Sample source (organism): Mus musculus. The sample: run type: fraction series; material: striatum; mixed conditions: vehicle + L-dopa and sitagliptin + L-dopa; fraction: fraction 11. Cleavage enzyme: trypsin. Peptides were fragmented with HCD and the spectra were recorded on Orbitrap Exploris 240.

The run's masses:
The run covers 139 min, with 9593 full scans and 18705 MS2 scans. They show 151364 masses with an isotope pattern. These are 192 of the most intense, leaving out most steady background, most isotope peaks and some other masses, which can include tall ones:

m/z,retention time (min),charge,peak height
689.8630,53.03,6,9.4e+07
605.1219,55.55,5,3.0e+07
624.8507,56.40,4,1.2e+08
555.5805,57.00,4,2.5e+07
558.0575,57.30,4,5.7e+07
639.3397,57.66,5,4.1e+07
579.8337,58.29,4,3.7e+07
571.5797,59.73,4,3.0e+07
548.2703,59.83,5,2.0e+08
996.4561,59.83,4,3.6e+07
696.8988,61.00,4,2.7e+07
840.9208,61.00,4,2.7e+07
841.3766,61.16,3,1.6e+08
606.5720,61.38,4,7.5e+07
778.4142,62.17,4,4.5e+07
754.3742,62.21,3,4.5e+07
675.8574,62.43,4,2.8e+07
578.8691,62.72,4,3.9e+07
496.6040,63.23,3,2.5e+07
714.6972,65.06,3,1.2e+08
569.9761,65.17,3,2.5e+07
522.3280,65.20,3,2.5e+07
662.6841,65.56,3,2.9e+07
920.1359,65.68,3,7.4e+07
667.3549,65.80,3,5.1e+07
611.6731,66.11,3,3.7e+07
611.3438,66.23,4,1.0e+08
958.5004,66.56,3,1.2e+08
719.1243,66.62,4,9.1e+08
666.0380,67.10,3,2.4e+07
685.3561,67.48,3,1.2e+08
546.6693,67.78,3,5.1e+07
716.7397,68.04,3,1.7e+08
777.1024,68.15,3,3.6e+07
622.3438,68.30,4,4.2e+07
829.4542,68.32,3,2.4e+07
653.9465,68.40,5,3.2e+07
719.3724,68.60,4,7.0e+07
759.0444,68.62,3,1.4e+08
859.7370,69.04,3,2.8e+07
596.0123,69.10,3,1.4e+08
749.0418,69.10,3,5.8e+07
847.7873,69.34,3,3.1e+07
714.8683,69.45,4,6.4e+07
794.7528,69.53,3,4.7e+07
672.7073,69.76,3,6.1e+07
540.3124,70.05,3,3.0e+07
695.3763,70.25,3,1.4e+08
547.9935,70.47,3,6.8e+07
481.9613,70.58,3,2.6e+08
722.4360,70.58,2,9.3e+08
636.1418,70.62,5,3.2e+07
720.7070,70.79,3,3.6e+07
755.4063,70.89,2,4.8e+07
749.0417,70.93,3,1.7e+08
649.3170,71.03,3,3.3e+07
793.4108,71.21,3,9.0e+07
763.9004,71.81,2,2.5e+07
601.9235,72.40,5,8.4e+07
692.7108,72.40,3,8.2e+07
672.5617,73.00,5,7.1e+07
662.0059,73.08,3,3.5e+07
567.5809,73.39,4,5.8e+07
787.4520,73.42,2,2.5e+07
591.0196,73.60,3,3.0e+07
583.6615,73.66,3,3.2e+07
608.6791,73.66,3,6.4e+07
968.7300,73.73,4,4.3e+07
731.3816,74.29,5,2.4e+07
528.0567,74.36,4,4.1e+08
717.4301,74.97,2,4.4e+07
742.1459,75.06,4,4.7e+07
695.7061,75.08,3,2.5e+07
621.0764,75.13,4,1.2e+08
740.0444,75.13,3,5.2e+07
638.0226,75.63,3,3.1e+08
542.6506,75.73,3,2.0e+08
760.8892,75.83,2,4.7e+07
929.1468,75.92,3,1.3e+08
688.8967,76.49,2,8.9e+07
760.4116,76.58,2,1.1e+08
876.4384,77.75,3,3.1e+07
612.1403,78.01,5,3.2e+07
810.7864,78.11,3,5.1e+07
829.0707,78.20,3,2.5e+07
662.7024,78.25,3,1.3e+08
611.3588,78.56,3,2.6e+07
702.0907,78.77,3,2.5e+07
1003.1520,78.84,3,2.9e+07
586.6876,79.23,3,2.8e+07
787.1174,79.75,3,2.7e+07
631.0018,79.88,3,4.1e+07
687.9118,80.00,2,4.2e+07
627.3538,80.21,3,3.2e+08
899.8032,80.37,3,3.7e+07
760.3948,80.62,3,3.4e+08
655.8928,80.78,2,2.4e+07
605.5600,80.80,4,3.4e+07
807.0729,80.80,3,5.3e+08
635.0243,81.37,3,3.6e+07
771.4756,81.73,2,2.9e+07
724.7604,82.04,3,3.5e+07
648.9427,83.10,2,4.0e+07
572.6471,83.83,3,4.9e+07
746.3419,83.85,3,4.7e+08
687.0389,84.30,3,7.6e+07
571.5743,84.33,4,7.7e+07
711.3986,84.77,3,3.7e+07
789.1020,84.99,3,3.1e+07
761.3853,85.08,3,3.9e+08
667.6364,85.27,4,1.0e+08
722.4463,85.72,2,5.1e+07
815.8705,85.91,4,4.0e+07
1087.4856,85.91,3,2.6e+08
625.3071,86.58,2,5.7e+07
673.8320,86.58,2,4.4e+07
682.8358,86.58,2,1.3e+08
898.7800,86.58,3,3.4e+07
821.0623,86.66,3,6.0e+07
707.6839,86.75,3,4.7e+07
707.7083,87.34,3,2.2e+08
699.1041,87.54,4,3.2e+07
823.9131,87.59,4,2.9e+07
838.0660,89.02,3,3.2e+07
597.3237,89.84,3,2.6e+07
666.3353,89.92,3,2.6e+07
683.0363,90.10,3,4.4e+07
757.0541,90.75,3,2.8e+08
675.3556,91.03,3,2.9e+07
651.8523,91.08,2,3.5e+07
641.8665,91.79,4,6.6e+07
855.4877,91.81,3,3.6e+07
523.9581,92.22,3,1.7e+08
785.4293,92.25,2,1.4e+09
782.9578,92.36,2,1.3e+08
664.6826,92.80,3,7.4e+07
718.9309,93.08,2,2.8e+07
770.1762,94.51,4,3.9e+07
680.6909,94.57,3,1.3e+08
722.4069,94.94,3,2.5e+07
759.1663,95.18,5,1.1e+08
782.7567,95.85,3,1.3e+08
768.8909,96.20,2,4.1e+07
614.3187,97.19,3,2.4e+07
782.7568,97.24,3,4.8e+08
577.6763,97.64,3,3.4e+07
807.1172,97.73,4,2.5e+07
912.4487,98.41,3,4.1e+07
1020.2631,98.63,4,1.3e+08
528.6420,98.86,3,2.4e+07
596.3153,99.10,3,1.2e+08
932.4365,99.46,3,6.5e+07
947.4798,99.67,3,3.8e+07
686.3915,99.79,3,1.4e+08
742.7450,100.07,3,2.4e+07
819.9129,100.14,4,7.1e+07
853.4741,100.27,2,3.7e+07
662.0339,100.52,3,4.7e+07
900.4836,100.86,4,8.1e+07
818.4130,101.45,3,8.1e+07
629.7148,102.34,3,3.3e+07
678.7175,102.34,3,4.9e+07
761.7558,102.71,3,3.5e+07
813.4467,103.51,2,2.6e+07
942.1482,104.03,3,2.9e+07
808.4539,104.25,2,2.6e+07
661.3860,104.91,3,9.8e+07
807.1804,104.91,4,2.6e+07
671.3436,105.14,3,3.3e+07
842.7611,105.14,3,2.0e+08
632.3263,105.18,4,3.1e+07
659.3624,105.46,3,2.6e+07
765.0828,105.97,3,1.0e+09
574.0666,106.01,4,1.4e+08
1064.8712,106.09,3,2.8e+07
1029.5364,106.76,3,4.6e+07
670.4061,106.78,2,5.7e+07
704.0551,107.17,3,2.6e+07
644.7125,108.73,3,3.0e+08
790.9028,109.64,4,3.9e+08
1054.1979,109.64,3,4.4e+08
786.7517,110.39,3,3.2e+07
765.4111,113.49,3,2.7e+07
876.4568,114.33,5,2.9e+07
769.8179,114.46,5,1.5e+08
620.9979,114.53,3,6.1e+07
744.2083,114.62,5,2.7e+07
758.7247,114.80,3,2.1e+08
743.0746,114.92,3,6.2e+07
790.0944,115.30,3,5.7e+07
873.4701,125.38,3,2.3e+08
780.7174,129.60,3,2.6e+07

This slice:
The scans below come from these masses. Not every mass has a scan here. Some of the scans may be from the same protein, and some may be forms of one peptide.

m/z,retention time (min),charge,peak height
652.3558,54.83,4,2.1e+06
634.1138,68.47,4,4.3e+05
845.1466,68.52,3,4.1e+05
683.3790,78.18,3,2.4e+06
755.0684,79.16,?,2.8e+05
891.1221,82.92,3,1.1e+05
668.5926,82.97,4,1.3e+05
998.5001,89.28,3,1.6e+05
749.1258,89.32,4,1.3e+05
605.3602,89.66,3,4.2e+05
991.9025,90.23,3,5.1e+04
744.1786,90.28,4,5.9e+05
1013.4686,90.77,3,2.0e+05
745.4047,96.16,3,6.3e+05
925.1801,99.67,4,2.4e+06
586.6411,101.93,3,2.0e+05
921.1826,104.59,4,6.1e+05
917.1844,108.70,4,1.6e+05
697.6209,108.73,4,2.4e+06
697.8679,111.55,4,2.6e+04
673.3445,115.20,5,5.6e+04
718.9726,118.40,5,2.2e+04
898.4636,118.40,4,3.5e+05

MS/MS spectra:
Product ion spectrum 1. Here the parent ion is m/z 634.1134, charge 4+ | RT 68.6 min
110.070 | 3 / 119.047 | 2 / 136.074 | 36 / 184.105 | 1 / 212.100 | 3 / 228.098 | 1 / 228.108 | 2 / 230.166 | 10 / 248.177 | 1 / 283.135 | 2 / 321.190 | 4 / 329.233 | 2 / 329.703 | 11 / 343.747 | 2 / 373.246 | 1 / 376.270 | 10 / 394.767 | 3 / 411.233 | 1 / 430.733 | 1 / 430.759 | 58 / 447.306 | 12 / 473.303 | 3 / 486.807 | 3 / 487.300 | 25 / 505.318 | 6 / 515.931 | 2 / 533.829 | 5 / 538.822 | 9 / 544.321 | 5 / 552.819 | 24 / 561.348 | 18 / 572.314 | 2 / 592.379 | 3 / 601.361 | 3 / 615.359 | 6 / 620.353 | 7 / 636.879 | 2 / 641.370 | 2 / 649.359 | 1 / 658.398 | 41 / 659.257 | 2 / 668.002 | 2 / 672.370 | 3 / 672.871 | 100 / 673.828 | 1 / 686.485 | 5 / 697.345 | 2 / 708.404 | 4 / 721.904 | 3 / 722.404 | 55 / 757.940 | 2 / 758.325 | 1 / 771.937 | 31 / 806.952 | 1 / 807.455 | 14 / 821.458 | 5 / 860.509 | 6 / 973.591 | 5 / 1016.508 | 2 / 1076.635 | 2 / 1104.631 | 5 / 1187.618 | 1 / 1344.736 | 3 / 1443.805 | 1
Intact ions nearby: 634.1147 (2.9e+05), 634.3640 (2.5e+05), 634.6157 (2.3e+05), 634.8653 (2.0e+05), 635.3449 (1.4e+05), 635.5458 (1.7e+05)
Best match: (tmt)-VK(tmt)PPEGYDVVAVYPNAK(tmt)
Certainty: confident, 99%
Identified fragments:
  376.270 y1
  447.306 y2
  561.348 y3
  658.398 y4
  329.703 y4 2+
  821.458 y5
  411.233 y5 2+
  329.233 b1
  686.485 b2
  343.747 b2 2+
  505.318 b5 2+
  533.829 b6 2+
  615.359 b7 2+
  1344.736 b8
  672.871 b8 2+
  1443.805 b9
  722.404 b9 2+
  771.937 b10 2+
  807.455 b11 2+
  544.321 y3-NH3
  641.370 y4-NH3
  321.190 y4-NH3 2+
  184.105 int. PN-CO
  212.100 int. PN
  283.135 int. PNA
  659.257 int. PPEGYD
  136.074 immonium Y
  230.166 tag ion

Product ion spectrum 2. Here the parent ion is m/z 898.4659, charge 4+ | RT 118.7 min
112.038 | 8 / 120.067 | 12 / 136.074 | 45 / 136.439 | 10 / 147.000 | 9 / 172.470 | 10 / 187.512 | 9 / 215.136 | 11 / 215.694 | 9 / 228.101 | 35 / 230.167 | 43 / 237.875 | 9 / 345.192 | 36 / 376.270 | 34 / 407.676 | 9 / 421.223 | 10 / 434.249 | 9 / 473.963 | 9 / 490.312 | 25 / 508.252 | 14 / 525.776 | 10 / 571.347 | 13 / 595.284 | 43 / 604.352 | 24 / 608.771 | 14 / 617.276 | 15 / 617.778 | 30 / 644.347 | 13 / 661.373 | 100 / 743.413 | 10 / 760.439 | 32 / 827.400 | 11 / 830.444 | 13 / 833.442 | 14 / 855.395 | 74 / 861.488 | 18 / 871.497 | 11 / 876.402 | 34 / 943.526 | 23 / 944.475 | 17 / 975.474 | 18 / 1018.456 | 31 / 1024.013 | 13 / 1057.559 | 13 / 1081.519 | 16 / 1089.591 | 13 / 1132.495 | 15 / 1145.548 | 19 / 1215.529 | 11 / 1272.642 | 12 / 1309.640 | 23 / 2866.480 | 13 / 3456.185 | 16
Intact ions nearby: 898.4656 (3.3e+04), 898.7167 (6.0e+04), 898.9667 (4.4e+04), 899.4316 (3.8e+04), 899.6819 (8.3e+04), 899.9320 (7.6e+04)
Best match: (tmt)-N(deam)YSPYYNTIDDLK(tmt)DQIVDLTVGNNK(tmt)
Certainty: confident, 99%
Identified fragments:
  376.270 y1
  490.312 y2
  604.352 y3
  661.373 y4
  760.439 y5
  861.488 y6
  1089.591 y8
  345.192 b1
  508.252 b2
  595.284 b3
  855.395 b5
  1018.456 b6
  1132.495 b7
  1024.013 b13 2+
  1081.519 b14 2+
  1145.548 b15 2+
  644.347 y4-NH3
  743.413 y5-NH3
  1215.529 b8-H2O
  827.400 a5
  215.136 int. TI
  136.074 immonium Y
  230.167 tag ion

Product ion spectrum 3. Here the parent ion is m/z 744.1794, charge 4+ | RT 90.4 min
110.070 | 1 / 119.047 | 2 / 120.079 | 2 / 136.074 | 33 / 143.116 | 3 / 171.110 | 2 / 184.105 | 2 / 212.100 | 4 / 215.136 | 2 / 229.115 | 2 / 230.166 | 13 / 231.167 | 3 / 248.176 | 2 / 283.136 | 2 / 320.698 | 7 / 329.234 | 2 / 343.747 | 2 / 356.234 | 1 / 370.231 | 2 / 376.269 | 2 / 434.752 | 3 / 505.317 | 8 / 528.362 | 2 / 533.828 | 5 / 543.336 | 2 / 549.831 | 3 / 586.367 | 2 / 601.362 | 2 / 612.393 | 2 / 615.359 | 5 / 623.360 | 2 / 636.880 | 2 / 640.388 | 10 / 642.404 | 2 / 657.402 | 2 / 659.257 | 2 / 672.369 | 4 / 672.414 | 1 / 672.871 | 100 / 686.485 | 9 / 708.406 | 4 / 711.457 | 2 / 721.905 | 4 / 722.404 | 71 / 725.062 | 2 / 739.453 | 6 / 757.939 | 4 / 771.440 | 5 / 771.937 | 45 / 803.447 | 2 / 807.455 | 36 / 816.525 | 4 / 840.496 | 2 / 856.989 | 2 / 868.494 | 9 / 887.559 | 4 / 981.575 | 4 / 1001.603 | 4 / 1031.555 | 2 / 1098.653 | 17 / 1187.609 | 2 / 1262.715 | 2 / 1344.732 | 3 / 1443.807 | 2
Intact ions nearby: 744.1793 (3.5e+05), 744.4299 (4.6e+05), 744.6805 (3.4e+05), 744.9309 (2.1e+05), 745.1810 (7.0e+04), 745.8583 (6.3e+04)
Relative to scan 1, the neutral mass is about 440.26 Da heavier. Recurring here: that scan's b6 2+, b7 2+, b8, b8 2+, b9, b9 2+, b10 2+ and b11 2+. Moved by the same mass, divided by the ion's charge: that scan's y1 to 816.525 (y5 here), y2 to 887.559 (y6 here), y3 to 1001.603 (y7 here), y4 to 1098.653 (y8 here), y4 2+ to 549.831 (y8 2+ here).
Best match: (tmt)-VK(tmt)PPEGYDVVAVYPNAK(tmt)VELV
Certainty: confident, 99%
Identified fragments:
  231.167 y2
  816.525 y5
  887.559 y6
  1001.603 y7
  1098.653 y8
  549.831 y8 2+
  329.234 b1
  686.485 b2
  343.747 b2 2+
  505.317 b5 2+
  533.828 b6 2+
  615.359 b7 2+
  1344.732 b8
  672.871 b8 2+
  1443.807 b9
  722.404 b9 2+
  771.937 b10 2+
  807.455 b11 2+
  856.989 b12 2+
  143.116 int. VA-CO
  171.110 int. VA
  184.105 int. PN-CO
  212.100 int. PN
  229.115 int. VE
  283.136 int. PNA
  528.362 int. AK(tmt)V
  543.336 int. NAK(tmt)
  586.367 int. K(tmt)VE
  640.388 int. PNAK(tmt)
  642.404 int. NAK(tmt)V
  657.402 int. AK(tmt)VE
  659.257 int. PPEGYD
  739.453 int. PNAK(tmt)V
  868.494 int. PNAK(tmt)VE
  136.074 immonium Y
  230.166 tag ion

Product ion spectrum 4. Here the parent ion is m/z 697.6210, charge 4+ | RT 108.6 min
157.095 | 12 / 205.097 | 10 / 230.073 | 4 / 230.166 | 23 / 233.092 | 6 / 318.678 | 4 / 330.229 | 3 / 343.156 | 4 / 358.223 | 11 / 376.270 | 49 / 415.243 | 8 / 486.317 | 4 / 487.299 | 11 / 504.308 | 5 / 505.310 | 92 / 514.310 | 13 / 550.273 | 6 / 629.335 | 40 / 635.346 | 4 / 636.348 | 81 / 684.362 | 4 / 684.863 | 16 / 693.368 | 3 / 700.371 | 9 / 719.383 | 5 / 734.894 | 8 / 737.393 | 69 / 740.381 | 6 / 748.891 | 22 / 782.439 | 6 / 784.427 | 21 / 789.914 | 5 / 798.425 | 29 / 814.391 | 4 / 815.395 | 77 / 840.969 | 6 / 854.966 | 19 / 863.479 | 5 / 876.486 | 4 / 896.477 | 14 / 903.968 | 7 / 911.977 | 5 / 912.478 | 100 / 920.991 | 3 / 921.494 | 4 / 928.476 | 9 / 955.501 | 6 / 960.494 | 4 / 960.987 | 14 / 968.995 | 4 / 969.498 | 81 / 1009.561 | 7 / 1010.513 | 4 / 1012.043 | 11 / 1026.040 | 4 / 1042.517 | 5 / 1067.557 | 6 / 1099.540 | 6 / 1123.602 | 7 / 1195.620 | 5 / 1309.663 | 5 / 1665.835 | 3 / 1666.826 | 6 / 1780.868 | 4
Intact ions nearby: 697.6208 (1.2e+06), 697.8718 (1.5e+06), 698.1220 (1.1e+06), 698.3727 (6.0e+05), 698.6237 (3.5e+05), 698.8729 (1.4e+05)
Best match: (tmt)-QGVDADINGLRQVLDNLTMEK(tmt)
Certainty: confident, 99%
Identified fragments:
  376.270 y1
  505.310 y2
  636.348 y3
  318.678 y3 2+
  737.393 y4
  358.223 b1
  415.243 b2
  514.310 b3
  629.335 b4
  700.371 b5
  815.395 b6
  928.476 b7
  1042.517 b8
  1099.540 b9
  684.863 b11 2+
  748.891 b12 2+
  798.425 b13 2+
  854.966 b14 2+
  912.478 b15 2+
  969.498 b16 2+
  1026.040 b17 2+
  487.299 y2-H2O
  719.383 y4-H2O
  921.494 y14-H2O 2+
  740.381 b12-NH3 2+
  789.914 b13-NH3 2+
  903.968 b15-NH3 2+
  960.494 b16-H2O 2+
  960.987 b16-NH3 2+
  1067.557 b18-H2O 2+
  330.229 a1
  486.317 a3
  693.368 prec-NH3 4+
  157.095 int. GV
  205.097 int. TM-CO
  230.073 int. DN
  233.092 int. TM
  343.156 int. DIN
  230.166 tag ion

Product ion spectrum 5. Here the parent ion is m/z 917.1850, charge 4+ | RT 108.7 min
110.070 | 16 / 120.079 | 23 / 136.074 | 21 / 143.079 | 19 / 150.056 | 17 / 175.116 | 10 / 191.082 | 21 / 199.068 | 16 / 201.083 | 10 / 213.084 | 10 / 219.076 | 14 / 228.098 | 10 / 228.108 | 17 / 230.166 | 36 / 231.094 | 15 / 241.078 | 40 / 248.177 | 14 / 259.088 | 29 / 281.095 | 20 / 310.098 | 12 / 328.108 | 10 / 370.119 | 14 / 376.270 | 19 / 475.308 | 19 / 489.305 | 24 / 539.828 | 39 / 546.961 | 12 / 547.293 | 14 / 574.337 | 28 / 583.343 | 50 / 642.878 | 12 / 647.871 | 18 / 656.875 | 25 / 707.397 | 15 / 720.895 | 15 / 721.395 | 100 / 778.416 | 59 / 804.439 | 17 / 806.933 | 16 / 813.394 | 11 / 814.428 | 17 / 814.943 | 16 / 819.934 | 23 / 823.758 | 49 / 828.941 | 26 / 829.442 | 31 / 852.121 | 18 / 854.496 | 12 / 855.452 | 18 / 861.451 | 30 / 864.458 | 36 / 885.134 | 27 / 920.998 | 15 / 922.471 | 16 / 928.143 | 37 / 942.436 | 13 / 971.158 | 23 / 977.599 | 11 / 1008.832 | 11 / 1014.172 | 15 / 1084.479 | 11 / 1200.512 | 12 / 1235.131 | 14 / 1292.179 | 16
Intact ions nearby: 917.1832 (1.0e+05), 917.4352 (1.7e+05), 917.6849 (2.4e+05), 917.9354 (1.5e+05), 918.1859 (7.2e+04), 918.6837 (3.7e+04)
Best match: (tmt)-K(tmt)YGGITSFENTAIEVDREIAEEEEESMM
Certainty: confident, 99%
Identified fragments:
  150.056 y1
  281.095 y2
  977.599 b5
  489.305 b5 2+
  539.828 b6 2+
  583.343 b7 2+
  656.875 b8 2+
  721.395 b9 2+
  778.416 b10 2+
  828.941 b11 2+
  864.458 b12 2+
  920.998 b13 2+
  1235.131 b18 2+
  823.758 b18 3+
  861.451 b19 3+
  885.134 b20 3+
  928.143 b21 3+
  971.158 b22 3+
  1014.172 b23 3+
  574.337 b7-H2O 2+
  647.871 b8-H2O 2+
  819.934 b11-H2O 2+
  855.452 b12-H2O 2+
  191.082 int. SM-CO
  201.083 int. AE
  219.076 int. SM
  231.094 int. EE-CO
  241.078 int. EE-H2O
  259.088 int. EE
  120.079 immonium F
  136.074 immonium Y
  230.166 tag ion
  829.442 b11 2+ isotope

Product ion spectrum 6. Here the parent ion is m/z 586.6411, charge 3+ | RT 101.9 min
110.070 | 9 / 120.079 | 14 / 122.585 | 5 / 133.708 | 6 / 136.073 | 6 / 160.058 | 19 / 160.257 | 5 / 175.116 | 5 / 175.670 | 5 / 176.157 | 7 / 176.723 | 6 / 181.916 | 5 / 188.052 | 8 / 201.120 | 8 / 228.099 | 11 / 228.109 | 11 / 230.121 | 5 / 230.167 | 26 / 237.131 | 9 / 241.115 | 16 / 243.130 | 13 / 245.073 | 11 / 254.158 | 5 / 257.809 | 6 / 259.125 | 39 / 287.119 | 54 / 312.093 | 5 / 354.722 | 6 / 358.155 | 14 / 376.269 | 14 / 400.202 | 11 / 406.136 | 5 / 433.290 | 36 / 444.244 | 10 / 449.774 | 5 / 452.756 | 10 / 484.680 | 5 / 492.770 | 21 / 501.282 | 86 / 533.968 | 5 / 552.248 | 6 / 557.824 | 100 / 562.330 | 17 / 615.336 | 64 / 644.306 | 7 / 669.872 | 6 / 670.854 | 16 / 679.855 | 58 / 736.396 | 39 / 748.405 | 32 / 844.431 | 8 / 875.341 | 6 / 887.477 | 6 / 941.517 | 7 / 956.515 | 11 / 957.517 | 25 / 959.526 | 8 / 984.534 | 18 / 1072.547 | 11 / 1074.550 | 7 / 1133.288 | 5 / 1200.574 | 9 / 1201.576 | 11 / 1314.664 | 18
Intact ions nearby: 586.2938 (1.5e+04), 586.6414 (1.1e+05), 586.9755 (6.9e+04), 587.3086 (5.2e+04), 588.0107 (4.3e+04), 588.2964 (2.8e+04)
Best match: no confident match

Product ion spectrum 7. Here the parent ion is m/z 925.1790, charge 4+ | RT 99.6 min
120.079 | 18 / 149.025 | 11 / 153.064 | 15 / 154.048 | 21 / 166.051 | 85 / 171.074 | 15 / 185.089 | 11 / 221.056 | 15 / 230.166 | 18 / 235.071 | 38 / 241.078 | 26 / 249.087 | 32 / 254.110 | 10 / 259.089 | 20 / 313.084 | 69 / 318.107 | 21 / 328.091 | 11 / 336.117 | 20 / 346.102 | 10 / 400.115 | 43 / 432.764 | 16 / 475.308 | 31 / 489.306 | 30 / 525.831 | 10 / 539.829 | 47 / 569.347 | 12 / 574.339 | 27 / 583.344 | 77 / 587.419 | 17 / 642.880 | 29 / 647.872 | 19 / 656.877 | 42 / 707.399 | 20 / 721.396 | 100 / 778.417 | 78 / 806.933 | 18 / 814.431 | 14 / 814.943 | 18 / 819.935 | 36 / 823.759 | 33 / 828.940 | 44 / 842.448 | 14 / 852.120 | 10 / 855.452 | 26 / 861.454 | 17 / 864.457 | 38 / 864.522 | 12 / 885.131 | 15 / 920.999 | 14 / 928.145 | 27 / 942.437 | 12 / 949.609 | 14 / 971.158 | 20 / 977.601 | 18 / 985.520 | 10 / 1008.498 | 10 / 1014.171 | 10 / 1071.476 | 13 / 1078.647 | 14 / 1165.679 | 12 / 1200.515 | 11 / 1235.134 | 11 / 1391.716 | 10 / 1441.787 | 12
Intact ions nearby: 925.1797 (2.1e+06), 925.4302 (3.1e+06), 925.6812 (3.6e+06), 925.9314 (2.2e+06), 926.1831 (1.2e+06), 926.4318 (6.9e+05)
Relative to scan 5, the neutral mass is about 31.98 Da heavier. The peaks in common include scan 5's b13 2+, b18 2+, b18 3+, b19 3+, b20 3+, b21 3+, b22 3+ and b23 3+.
Best match: (tmt)-K(tmt)YGGITSFENTAIEVDREIAEEEEESM(ox)M(ox)
Certainty: confident, 99%
Identified fragments:
  166.051 y1
  313.084 y2
  400.115 y3
  587.419 b1
  864.522 b4
  432.764 b4 2+
  977.601 b5
  489.306 b5 2+
  1078.647 b6
  539.829 b6 2+
  1165.679 b7
  583.344 b7 2+
  656.877 b8 2+
  1441.787 b9
  721.396 b9 2+
  778.417 b10 2+
  828.940 b11 2+
  864.457 b12 2+
  920.999 b13 2+
  985.520 b14 2+
  1235.134 b18 2+
  823.759 b18 3+
  861.454 b19 3+
  885.131 b20 3+
  1391.716 b21 2+
  928.145 b21 3+
  971.158 b22 3+
  1014.171 b23 3+
  249.087 y2-CH4SO
  336.117 y3-CH4SO
  574.339 b7-H2O 2+
  647.872 b8-H2O 2+
  819.935 b11-H2O 2+
  855.452 b12-H2O 2+
  949.609 a5
  235.071 int. SM(ox)
  241.078 int. EE-H2O
  259.089 int. EE
  120.079 immonium F
  230.166 tag ion

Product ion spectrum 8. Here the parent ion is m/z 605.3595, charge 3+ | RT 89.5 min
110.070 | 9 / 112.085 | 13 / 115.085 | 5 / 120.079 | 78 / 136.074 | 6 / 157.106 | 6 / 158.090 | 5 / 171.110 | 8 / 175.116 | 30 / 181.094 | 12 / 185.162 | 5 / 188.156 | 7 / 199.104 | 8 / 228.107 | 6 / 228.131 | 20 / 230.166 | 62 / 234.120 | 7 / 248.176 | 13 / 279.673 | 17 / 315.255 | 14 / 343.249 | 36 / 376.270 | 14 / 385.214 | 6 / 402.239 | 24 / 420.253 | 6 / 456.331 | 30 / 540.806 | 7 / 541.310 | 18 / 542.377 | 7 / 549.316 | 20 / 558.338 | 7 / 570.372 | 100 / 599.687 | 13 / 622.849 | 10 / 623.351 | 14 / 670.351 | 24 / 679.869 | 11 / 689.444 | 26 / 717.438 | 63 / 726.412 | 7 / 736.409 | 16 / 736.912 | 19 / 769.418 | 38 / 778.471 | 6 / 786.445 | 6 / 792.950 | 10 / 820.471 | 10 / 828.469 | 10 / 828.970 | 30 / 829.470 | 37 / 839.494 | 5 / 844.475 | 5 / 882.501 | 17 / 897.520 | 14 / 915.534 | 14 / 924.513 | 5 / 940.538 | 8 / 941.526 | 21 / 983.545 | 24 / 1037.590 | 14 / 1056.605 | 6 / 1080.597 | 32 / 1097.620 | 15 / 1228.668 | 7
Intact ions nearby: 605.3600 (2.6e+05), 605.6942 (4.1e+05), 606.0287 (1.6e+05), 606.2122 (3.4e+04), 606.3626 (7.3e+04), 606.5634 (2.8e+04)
Best match: (tmt)-LLNFPTIVERGLGR
Certainty: confident, 99%
Identified fragments:
  175.116 y1
  402.239 y4
  558.338 y5
  279.673 y5 2+
  786.445 y7
  1097.620 y10
  549.316 y10 2+
  622.849 y11 2+
  679.869 y12 2+
  736.409 y13 2+
  343.249 b1
  456.331 b2
  570.372 b3
  717.438 b4
  915.534 b6
  820.471 b13 2+
  157.106 y1-H2O
  158.090 y1-NH3
  385.214 y4-NH3
  541.310 y5-NH3
  670.351 y6-NH3
  769.418 y7-NH3
  882.501 y8-NH3
  983.545 y9-NH3
  1080.597 y10-NH3
  540.806 y10-NH3 2+
  897.520 b6-H2O
  315.255 a1
  542.377 a3
  689.444 a4
  599.687 prec-NH3 3+
  171.110 int. GL
  181.094 int. PT-H2O
  199.104 int. PT
  228.131 int. LN
  112.085 immonium R-NH3
  120.079 immonium F
  230.166 tag ion
  623.351 y11 2+ isotope
  736.912 y13 2+ isotope

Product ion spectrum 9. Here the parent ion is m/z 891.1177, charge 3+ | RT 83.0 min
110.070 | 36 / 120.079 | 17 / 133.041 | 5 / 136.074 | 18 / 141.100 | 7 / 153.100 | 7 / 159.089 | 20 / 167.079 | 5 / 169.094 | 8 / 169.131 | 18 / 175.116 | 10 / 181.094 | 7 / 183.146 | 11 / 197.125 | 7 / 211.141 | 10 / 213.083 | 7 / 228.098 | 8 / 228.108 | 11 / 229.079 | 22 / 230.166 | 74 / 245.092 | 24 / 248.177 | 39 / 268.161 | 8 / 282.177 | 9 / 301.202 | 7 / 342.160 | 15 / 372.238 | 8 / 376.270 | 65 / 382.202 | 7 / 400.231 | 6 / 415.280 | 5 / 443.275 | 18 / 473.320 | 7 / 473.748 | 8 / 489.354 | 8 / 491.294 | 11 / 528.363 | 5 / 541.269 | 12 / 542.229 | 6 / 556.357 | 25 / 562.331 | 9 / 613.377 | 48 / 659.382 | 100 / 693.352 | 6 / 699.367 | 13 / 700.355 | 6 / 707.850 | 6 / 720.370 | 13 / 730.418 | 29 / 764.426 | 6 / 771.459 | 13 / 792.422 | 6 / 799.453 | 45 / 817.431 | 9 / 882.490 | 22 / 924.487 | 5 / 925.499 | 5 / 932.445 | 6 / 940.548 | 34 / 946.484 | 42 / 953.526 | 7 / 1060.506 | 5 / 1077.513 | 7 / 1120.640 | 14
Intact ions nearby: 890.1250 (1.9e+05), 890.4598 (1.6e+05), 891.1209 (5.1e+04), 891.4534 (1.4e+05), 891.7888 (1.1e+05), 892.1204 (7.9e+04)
Best match: (tmt)-AAAIGWM(ox)PVANC(cam)PM(ox)PLAPADK(tmt)
Certainty: confident, 99%
Identified fragments:
  376.270 y1
  491.294 y2
  562.331 y3
  659.382 y4
  730.418 y5
  940.548 y7
  301.202 b1
  372.238 b2
  443.275 b3
  556.357 b4
  613.377 b5
  799.453 b6
  946.484 b7
  1120.640 y9-CH4SO
  882.490 b7-CH4SO
  415.280 a3
  528.363 a4
  771.459 a6
  141.100 int. AP-CO
  169.094 int. AP
  169.131 int. PV-CO
  183.146 int. PL-CO
  197.125 int. PV
  211.141 int. PL
  245.092 int. M(ox)P
  268.161 int. PVA
  282.177 int. PLA
  382.202 int. PVAN
  542.229 int. PVANC(cam)
  133.041 immonium C(cam)
  159.089 immonium W
  230.166 tag ion

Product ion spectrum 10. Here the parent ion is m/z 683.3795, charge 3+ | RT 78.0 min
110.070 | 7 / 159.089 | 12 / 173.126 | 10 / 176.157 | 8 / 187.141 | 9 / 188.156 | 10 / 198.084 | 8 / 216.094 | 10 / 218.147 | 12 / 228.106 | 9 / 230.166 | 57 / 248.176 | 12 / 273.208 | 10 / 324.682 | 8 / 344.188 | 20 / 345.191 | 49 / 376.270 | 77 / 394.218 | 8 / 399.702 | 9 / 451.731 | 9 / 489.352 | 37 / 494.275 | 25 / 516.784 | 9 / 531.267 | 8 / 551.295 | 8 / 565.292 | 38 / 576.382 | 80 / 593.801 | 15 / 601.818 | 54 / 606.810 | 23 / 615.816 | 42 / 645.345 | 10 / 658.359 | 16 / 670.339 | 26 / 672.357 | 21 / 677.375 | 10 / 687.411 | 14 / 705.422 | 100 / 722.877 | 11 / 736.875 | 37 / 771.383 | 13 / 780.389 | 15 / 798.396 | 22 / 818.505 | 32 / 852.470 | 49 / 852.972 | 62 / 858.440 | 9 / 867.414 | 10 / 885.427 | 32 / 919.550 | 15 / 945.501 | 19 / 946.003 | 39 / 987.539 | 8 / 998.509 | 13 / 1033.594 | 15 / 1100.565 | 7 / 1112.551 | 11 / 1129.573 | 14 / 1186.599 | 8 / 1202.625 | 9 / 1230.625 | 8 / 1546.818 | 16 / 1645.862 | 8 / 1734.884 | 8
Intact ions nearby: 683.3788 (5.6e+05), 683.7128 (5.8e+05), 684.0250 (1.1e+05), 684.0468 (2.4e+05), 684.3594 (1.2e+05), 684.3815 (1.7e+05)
Best match: (tmt)-DWRQSINTIESLK(tmt)
Certainty: confident, 99%
Identified fragments:
  376.270 y1
  489.352 y2
  576.382 y3
  705.422 y4
  818.505 y5
  919.550 y6
  1033.594 y7
  852.470 y12 2+
  345.191 b1
  531.267 b2
  344.188 b3 2+
  451.731 b5 2+
  1129.573 b7
  565.292 b7 2+
  1230.625 b8
  615.816 b8 2+
  672.357 b9 2+
  736.875 b10 2+
  780.389 b11 2+
  687.411 y4-H2O
  670.339 b3-NH3
  798.396 b4-NH3
  399.702 b4-NH3 2+
  885.427 b5-NH3
  998.509 b6-NH3
  1112.551 b7-NH3
  606.810 b8-H2O 2+
  771.383 b11-H2O 2+
  1202.625 a8
  677.375 prec-H2O 3+
  198.084 int. QS-H2O
  216.094 int. QS
  159.089 immonium W
  230.166 tag ion
  852.972 y12 2+ isotope

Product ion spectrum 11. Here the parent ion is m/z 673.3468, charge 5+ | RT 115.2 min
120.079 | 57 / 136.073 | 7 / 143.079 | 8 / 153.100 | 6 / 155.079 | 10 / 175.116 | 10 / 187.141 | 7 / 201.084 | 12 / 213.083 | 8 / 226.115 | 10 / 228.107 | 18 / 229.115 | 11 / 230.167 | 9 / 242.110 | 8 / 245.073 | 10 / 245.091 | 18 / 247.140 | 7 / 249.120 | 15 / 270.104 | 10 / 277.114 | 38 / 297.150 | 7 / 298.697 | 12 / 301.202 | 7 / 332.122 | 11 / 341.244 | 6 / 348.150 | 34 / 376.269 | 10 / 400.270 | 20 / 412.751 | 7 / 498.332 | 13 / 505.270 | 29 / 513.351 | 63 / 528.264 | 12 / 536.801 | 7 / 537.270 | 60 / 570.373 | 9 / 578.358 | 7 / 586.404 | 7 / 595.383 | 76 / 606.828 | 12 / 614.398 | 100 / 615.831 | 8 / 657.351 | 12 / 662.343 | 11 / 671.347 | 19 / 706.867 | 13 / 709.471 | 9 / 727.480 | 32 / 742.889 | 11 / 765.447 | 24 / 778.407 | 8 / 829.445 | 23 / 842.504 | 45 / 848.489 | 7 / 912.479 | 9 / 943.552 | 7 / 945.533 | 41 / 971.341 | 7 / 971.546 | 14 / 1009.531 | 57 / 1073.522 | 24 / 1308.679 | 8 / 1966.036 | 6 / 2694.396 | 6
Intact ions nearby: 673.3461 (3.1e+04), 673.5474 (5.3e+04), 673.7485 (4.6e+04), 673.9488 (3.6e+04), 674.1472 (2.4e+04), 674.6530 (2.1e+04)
Best match: (tmt)-AVLTIDETGTEAAAATVFEAVPM(ox)SM(ox)PPILR
Certainty: probable, 90%
Identified fragments:
  175.116 y1
  498.332 y4
  595.383 y5
  829.445 y7
  1073.522 y9
  537.270 y9 2+
  301.202 b1
  400.270 b2
  513.351 b3
  614.398 b4
  727.480 b5
  842.504 b6
  971.546 b7
  578.358 y5-NH3
  765.447 y7-CH4SO
  912.479 y8-CH4SO
  1009.531 y9-CH4SO
  505.270 y9-CH4SO 2+
  528.264 y9-H2O 2+
  1308.679 y12-CH4SO
  709.471 b5-H2O
  586.404 a4
  943.552 a7
  143.079 int. AA
  201.084 int. EA
  229.115 int. ID
  245.073 int. DE
  245.091 int. PM(ox)
  247.140 int. VF
  249.120 int. FE-CO
  277.114 int. FE
  332.122 int. PM(ox)S
  348.150 int. FEA
  120.079 immonium F
  230.167 tag ion

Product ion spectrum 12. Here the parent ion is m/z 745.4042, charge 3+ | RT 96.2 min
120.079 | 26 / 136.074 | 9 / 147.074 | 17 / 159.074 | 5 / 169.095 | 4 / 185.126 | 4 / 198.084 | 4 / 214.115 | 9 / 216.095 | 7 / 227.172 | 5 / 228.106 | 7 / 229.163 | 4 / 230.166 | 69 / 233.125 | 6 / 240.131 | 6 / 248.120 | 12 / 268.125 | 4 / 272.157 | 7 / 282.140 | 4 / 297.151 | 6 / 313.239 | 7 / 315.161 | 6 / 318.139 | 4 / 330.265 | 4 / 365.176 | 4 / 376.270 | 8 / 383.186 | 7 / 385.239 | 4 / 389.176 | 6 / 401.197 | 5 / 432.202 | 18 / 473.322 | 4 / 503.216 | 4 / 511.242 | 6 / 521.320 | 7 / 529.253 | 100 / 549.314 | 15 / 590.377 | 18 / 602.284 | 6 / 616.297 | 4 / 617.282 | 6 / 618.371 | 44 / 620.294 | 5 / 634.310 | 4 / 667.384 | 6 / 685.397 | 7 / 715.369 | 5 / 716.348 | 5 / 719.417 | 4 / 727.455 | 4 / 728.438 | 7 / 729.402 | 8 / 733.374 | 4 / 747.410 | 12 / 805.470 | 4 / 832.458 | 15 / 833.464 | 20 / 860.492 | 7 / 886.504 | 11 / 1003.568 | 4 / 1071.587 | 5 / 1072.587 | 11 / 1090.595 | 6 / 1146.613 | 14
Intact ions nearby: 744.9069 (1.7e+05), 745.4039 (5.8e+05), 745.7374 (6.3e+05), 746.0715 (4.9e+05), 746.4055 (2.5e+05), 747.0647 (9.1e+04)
Best match: VNTFSALLLEPYK(tmt)PPSTQ
Certainty: confident, 99%
Identified fragments:
  147.074 y1
  248.120 y2
  432.202 y4
  529.253 y5
  886.504 y6
  1146.613 y8
  214.115 b2
  315.161 b3
  620.294 b6
  733.374 b7
  511.242 y5-H2O
  297.151 b3-H2O
  602.284 b6-H2O
  715.369 b7-H2O
  716.348 b7-NH3
  272.157 int. SAL
  282.140 int. PPS
  383.186 int. PPST
  385.239 int. SALL
  618.371 int. PYK(tmt)
  747.410 int. EPYK(tmt)
  120.079 immonium F
  136.074 immonium Y
  230.166 tag ion

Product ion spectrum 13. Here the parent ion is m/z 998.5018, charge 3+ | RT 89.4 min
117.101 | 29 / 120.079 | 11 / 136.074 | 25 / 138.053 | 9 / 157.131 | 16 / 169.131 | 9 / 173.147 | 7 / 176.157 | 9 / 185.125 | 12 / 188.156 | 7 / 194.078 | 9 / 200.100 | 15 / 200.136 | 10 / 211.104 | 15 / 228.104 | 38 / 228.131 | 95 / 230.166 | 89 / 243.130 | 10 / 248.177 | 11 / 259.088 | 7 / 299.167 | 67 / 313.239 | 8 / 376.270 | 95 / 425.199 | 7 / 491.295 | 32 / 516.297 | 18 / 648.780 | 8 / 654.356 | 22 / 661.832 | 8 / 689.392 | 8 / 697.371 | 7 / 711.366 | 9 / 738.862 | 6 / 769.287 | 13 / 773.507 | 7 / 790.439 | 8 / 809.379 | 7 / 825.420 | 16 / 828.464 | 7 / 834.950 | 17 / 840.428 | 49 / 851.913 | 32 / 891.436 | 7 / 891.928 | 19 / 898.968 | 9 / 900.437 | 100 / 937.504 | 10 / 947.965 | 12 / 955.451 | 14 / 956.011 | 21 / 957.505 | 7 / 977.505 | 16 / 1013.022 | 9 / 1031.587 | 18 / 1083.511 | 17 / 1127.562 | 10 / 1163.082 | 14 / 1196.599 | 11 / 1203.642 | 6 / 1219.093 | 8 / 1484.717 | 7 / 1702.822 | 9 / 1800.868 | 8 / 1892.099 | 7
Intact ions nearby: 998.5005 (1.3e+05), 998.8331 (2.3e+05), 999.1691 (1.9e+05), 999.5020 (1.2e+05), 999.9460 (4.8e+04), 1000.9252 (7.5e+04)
Best match: VQALEEANNDLENK(tmt)IQDWYDK(tmt)
Certainty: probable, 90%
Identified fragments:
  376.270 y1
  491.295 y2
  654.356 y3
  840.428 y4
  955.451 y5
  1083.511 y6
  1196.599 y7
  898.968 y10 2+
  1013.022 y12 2+
  228.131 b2
  299.167 b3
  211.104 b2-NH3
  200.136 a2
  136.074 immonium Y
  230.166 tag ion

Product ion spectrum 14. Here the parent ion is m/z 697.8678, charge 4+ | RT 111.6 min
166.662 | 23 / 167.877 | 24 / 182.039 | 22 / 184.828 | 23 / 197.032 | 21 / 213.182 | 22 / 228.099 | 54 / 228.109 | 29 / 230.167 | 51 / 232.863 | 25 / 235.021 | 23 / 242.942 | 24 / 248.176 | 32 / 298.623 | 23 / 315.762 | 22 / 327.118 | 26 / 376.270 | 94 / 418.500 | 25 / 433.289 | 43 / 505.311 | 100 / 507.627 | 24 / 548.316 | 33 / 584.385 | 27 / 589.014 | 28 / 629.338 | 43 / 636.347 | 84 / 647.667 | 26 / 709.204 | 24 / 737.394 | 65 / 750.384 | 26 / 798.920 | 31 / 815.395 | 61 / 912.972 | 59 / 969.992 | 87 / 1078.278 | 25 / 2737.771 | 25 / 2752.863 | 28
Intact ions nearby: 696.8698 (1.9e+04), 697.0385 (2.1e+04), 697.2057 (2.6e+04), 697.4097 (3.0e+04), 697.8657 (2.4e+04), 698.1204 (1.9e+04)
Compared with scan 4, this peptide measures about 0.99 Da heavier. The peaks in common include scan 4's b4, b6, y1, y2, y3 and y4. Moved by the same mass, divided by the ion's charge: that scan's b13 2+ to 798.920, b15 2+ to 912.972, b16 2+ to 969.992.
Best match: (tmt)-QGVDADIN(deam)GLRQVLDNLTMEK(tmt)
Certainty: likely, 80%
Identified fragments:
  376.270 y1
  505.311 y2
  636.347 y3
  737.394 y4
  629.338 b4
  815.395 b6
  798.920 b13 2+
  912.972 b15 2+
  969.992 b16 2+
  230.167 tag ion

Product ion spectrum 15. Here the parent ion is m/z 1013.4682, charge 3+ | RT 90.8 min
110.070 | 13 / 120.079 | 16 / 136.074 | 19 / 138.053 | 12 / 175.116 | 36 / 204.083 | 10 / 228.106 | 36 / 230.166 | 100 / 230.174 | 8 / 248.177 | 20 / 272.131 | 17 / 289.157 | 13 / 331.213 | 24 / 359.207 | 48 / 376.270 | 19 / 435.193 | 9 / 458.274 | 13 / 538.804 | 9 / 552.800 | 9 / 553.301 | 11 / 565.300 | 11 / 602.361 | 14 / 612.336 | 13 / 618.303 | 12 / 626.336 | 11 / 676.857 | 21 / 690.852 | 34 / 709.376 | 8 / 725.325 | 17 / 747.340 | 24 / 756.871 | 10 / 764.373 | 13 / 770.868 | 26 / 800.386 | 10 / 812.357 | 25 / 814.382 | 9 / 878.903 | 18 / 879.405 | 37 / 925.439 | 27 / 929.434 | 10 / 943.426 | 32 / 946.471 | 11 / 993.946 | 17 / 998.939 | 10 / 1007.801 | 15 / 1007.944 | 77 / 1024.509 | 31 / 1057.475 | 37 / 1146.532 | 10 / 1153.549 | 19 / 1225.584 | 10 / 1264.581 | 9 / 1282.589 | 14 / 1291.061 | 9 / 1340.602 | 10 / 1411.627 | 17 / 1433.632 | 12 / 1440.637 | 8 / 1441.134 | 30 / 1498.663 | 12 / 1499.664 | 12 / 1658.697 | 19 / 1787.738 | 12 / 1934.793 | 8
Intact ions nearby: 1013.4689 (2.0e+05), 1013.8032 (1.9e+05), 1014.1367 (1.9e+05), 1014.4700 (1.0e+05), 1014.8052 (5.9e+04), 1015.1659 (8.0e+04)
Best match: (tmt)-EVC(cam)EK(tmt)FEC(cam)SEEEVLSC(cam)LYNR
Certainty: confident, 99%
Identified fragments:
  175.116 y1
  289.157 y2
  565.300 y4
  725.325 y5
  812.357 y6
  925.439 y7
  1024.509 y8
  1153.549 y9
  1282.589 y10
  1411.627 y11
  1498.663 y12
  1658.697 y13
  1787.738 y14
  1934.793 y15
  1146.532 y16 2+
  1291.061 y18 2+
  1340.602 y19 2+
  359.207 b1
  458.274 b2
  618.303 b3
  747.340 b4
  552.800 b5 2+
  626.336 b6 2+
  690.852 b7 2+
  770.868 b8 2+
  814.382 b9 2+
  878.903 b10 2+
  943.426 b11 2+
  1007.944 b12 2+
  1057.475 b13 2+
  272.131 y2-NH3
  435.193 y3-NH3
  1264.581 y10-H2O
  998.939 b12-H2O 2+
  331.213 a1
  1007.801 prec-NH3 3+
  120.079 immonium F
  136.074 immonium Y
  230.166 tag ion
  553.301 b5 2+ isotope
  879.405 b10 2+ isotope
  1499.664 y12 isotope

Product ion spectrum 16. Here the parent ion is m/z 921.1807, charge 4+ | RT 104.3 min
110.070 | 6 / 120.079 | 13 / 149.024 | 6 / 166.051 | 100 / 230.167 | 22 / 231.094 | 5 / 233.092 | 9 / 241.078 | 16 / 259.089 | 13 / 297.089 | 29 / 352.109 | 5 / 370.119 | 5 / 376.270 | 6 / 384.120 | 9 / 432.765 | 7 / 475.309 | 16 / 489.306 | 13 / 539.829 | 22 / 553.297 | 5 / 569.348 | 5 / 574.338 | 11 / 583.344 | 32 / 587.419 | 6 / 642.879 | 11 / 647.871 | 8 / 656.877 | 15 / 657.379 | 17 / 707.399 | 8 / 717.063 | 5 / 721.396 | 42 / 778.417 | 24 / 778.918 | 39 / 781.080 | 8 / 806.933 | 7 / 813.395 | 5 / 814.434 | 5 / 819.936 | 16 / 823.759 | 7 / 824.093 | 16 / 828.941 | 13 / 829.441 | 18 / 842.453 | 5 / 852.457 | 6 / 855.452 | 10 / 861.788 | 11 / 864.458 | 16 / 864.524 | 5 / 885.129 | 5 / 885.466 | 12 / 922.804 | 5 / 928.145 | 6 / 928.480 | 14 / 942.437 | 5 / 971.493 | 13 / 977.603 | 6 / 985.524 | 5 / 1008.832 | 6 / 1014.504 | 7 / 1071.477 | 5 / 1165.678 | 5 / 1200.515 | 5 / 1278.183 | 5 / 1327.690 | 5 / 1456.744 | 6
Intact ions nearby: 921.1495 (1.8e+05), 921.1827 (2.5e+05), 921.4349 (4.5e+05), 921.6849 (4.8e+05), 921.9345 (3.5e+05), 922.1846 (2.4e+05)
Against scan 7, this peptide measures about 15.99 Da lighter. Recurring here: scan 7's b10 2+, b11 2+, b12 2+, b14 2+, b18 3+, b20 3+, b21 3+ and y1. Moved by the same mass: scan 7's y2 to 297.089, y3 to 384.120.
Best match: (tmt)-K(tmt)YGGITSFENTAIEVDREIAEEEEESMM(ox)
Certainty: confident, 98%
Identified fragments:
  166.051 y1
  297.089 y2
  384.120 y3
  587.419 b1
  864.524 b4
  432.765 b4 2+
  977.603 b5
  489.306 b5 2+
  539.829 b6 2+
  1165.678 b7
  583.344 b7 2+
  656.877 b8 2+
  721.396 b9 2+
  778.417 b10 2+
  828.941 b11 2+
  864.458 b12 2+
  985.524 b14 2+
  823.759 b18 3+
  885.129 b20 3+
  928.145 b21 3+
  233.092 y2-CH4SO
  574.338 b7-H2O 2+
  647.871 b8-H2O 2+
  819.936 b11-H2O 2+
  855.452 b12-H2O 2+
  231.094 int. EE-CO
  241.078 int. EE-H2O
  259.089 int. EE
  120.079 immonium F
  230.167 tag ion
  657.379 b8 2+ isotope
  778.918 b10 2+ isotope
  824.093 b18 3+ isotope
  829.441 b11 2+ isotope
  885.466 b20 3+ isotope
  928.480 b21 3+ isotope

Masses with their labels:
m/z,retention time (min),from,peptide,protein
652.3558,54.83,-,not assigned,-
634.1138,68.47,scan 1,(tmt)-VK(tmt)PPEGYDVVAVYPNAK(tmt),Pdlim4
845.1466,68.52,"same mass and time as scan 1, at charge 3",(tmt)-VK(tmt)PPEGYDVVAVYPNAK(tmt),Pdlim4
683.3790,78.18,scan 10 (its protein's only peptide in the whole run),(tmt)-DWRQSINTIESLK(tmt),Exoc3 (rests on one peptide)
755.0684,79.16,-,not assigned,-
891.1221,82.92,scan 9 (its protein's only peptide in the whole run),(tmt)-AAAIGWM(ox)PVANC(cam)PM(ox)PLAPADK(tmt),Kcnd3 (rests on one peptide)
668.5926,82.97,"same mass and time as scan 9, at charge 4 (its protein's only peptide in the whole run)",(tmt)-AAAIGWM(ox)PVANC(cam)PM(ox)PLAPADK(tmt),Kcnd3 (rests on one peptide)
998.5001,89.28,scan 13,VQALEEANNDLENK(tmt)IQDWYDK(tmt),"KRT9 of Homo sapiens (or a close relative), a contaminant"
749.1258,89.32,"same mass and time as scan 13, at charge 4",VQALEEANNDLENK(tmt)IQDWYDK(tmt),"KRT9 of Homo sapiens (or a close relative), a contaminant"
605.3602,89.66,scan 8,(tmt)-LLNFPTIVERGLGR,Get3
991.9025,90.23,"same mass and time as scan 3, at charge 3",(tmt)-VK(tmt)PPEGYDVVAVYPNAK(tmt)VELV,Pdlim4
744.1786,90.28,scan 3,(tmt)-VK(tmt)PPEGYDVVAVYPNAK(tmt)VELV,Pdlim4
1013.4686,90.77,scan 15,(tmt)-EVC(cam)EK(tmt)FEC(cam)SEEEVLSC(cam)LYNR,Prkaa1
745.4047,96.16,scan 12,VNTFSALLLEPYK(tmt)PPSTQ,Get3
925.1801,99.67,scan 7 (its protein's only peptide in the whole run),(tmt)-K(tmt)YGGITSFENTAIEVDREIAEEEEESM(ox)M(ox),Slc6a7 (rests on one peptide)
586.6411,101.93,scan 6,not assigned,-
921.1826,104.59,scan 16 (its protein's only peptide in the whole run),(tmt)-K(tmt)YGGITSFENTAIEVDREIAEEEEESMM(ox),Slc6a7 (rests on one peptide)
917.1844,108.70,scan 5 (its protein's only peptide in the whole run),(tmt)-K(tmt)YGGITSFENTAIEVDREIAEEEEESMM,Slc6a7 (rests on one peptide)
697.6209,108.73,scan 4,(tmt)-QGVDADINGLRQVLDNLTMEK(tmt),"KRT9 of Homo sapiens (or a close relative), a contaminant"
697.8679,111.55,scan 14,(tmt)-QGVDADIN(deam)GLRQVLDNLTMEK(tmt) (uncertain),"KRT9 of Homo sapiens (or a close relative), a contaminant, if the peptide is right"
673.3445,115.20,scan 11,(tmt)-AVLTIDETGTEAAAATVFEAVPM(ox)SM(ox)PPILR,Serpina1b
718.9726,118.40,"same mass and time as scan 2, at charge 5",(tmt)-N(deam)YSPYYNTIDDLK(tmt)DQIVDLTVGNNK(tmt),"KRT9 of Homo sapiens (or a close relative), a contaminant"
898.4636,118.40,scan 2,(tmt)-N(deam)YSPYYNTIDDLK(tmt)DQIVDLTVGNNK(tmt),"KRT9 of Homo sapiens (or a close relative), a contaminant"

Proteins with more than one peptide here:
- Scans 1 and 3: 2 peptides of PDZ and LIM domain protein 4 (Pdlim4, P70271). These scans cover residues 310-330 of its 330 residues.
- Scans 2, 4 and 13: 3 peptides of Keratin, type I cytoskeletal 9 (KRT9, P35527, Homo sapiens), a common contaminant. These scans cover residues 171-191, 200-224 and 251-271 of its 623 residues. Scan 14 may belong here too.
- Scans 8 and 12: 2 peptides of ATPase GET3 (Get3, O54984). These scans cover residues 176-189 and 331-348 of its 348 residues.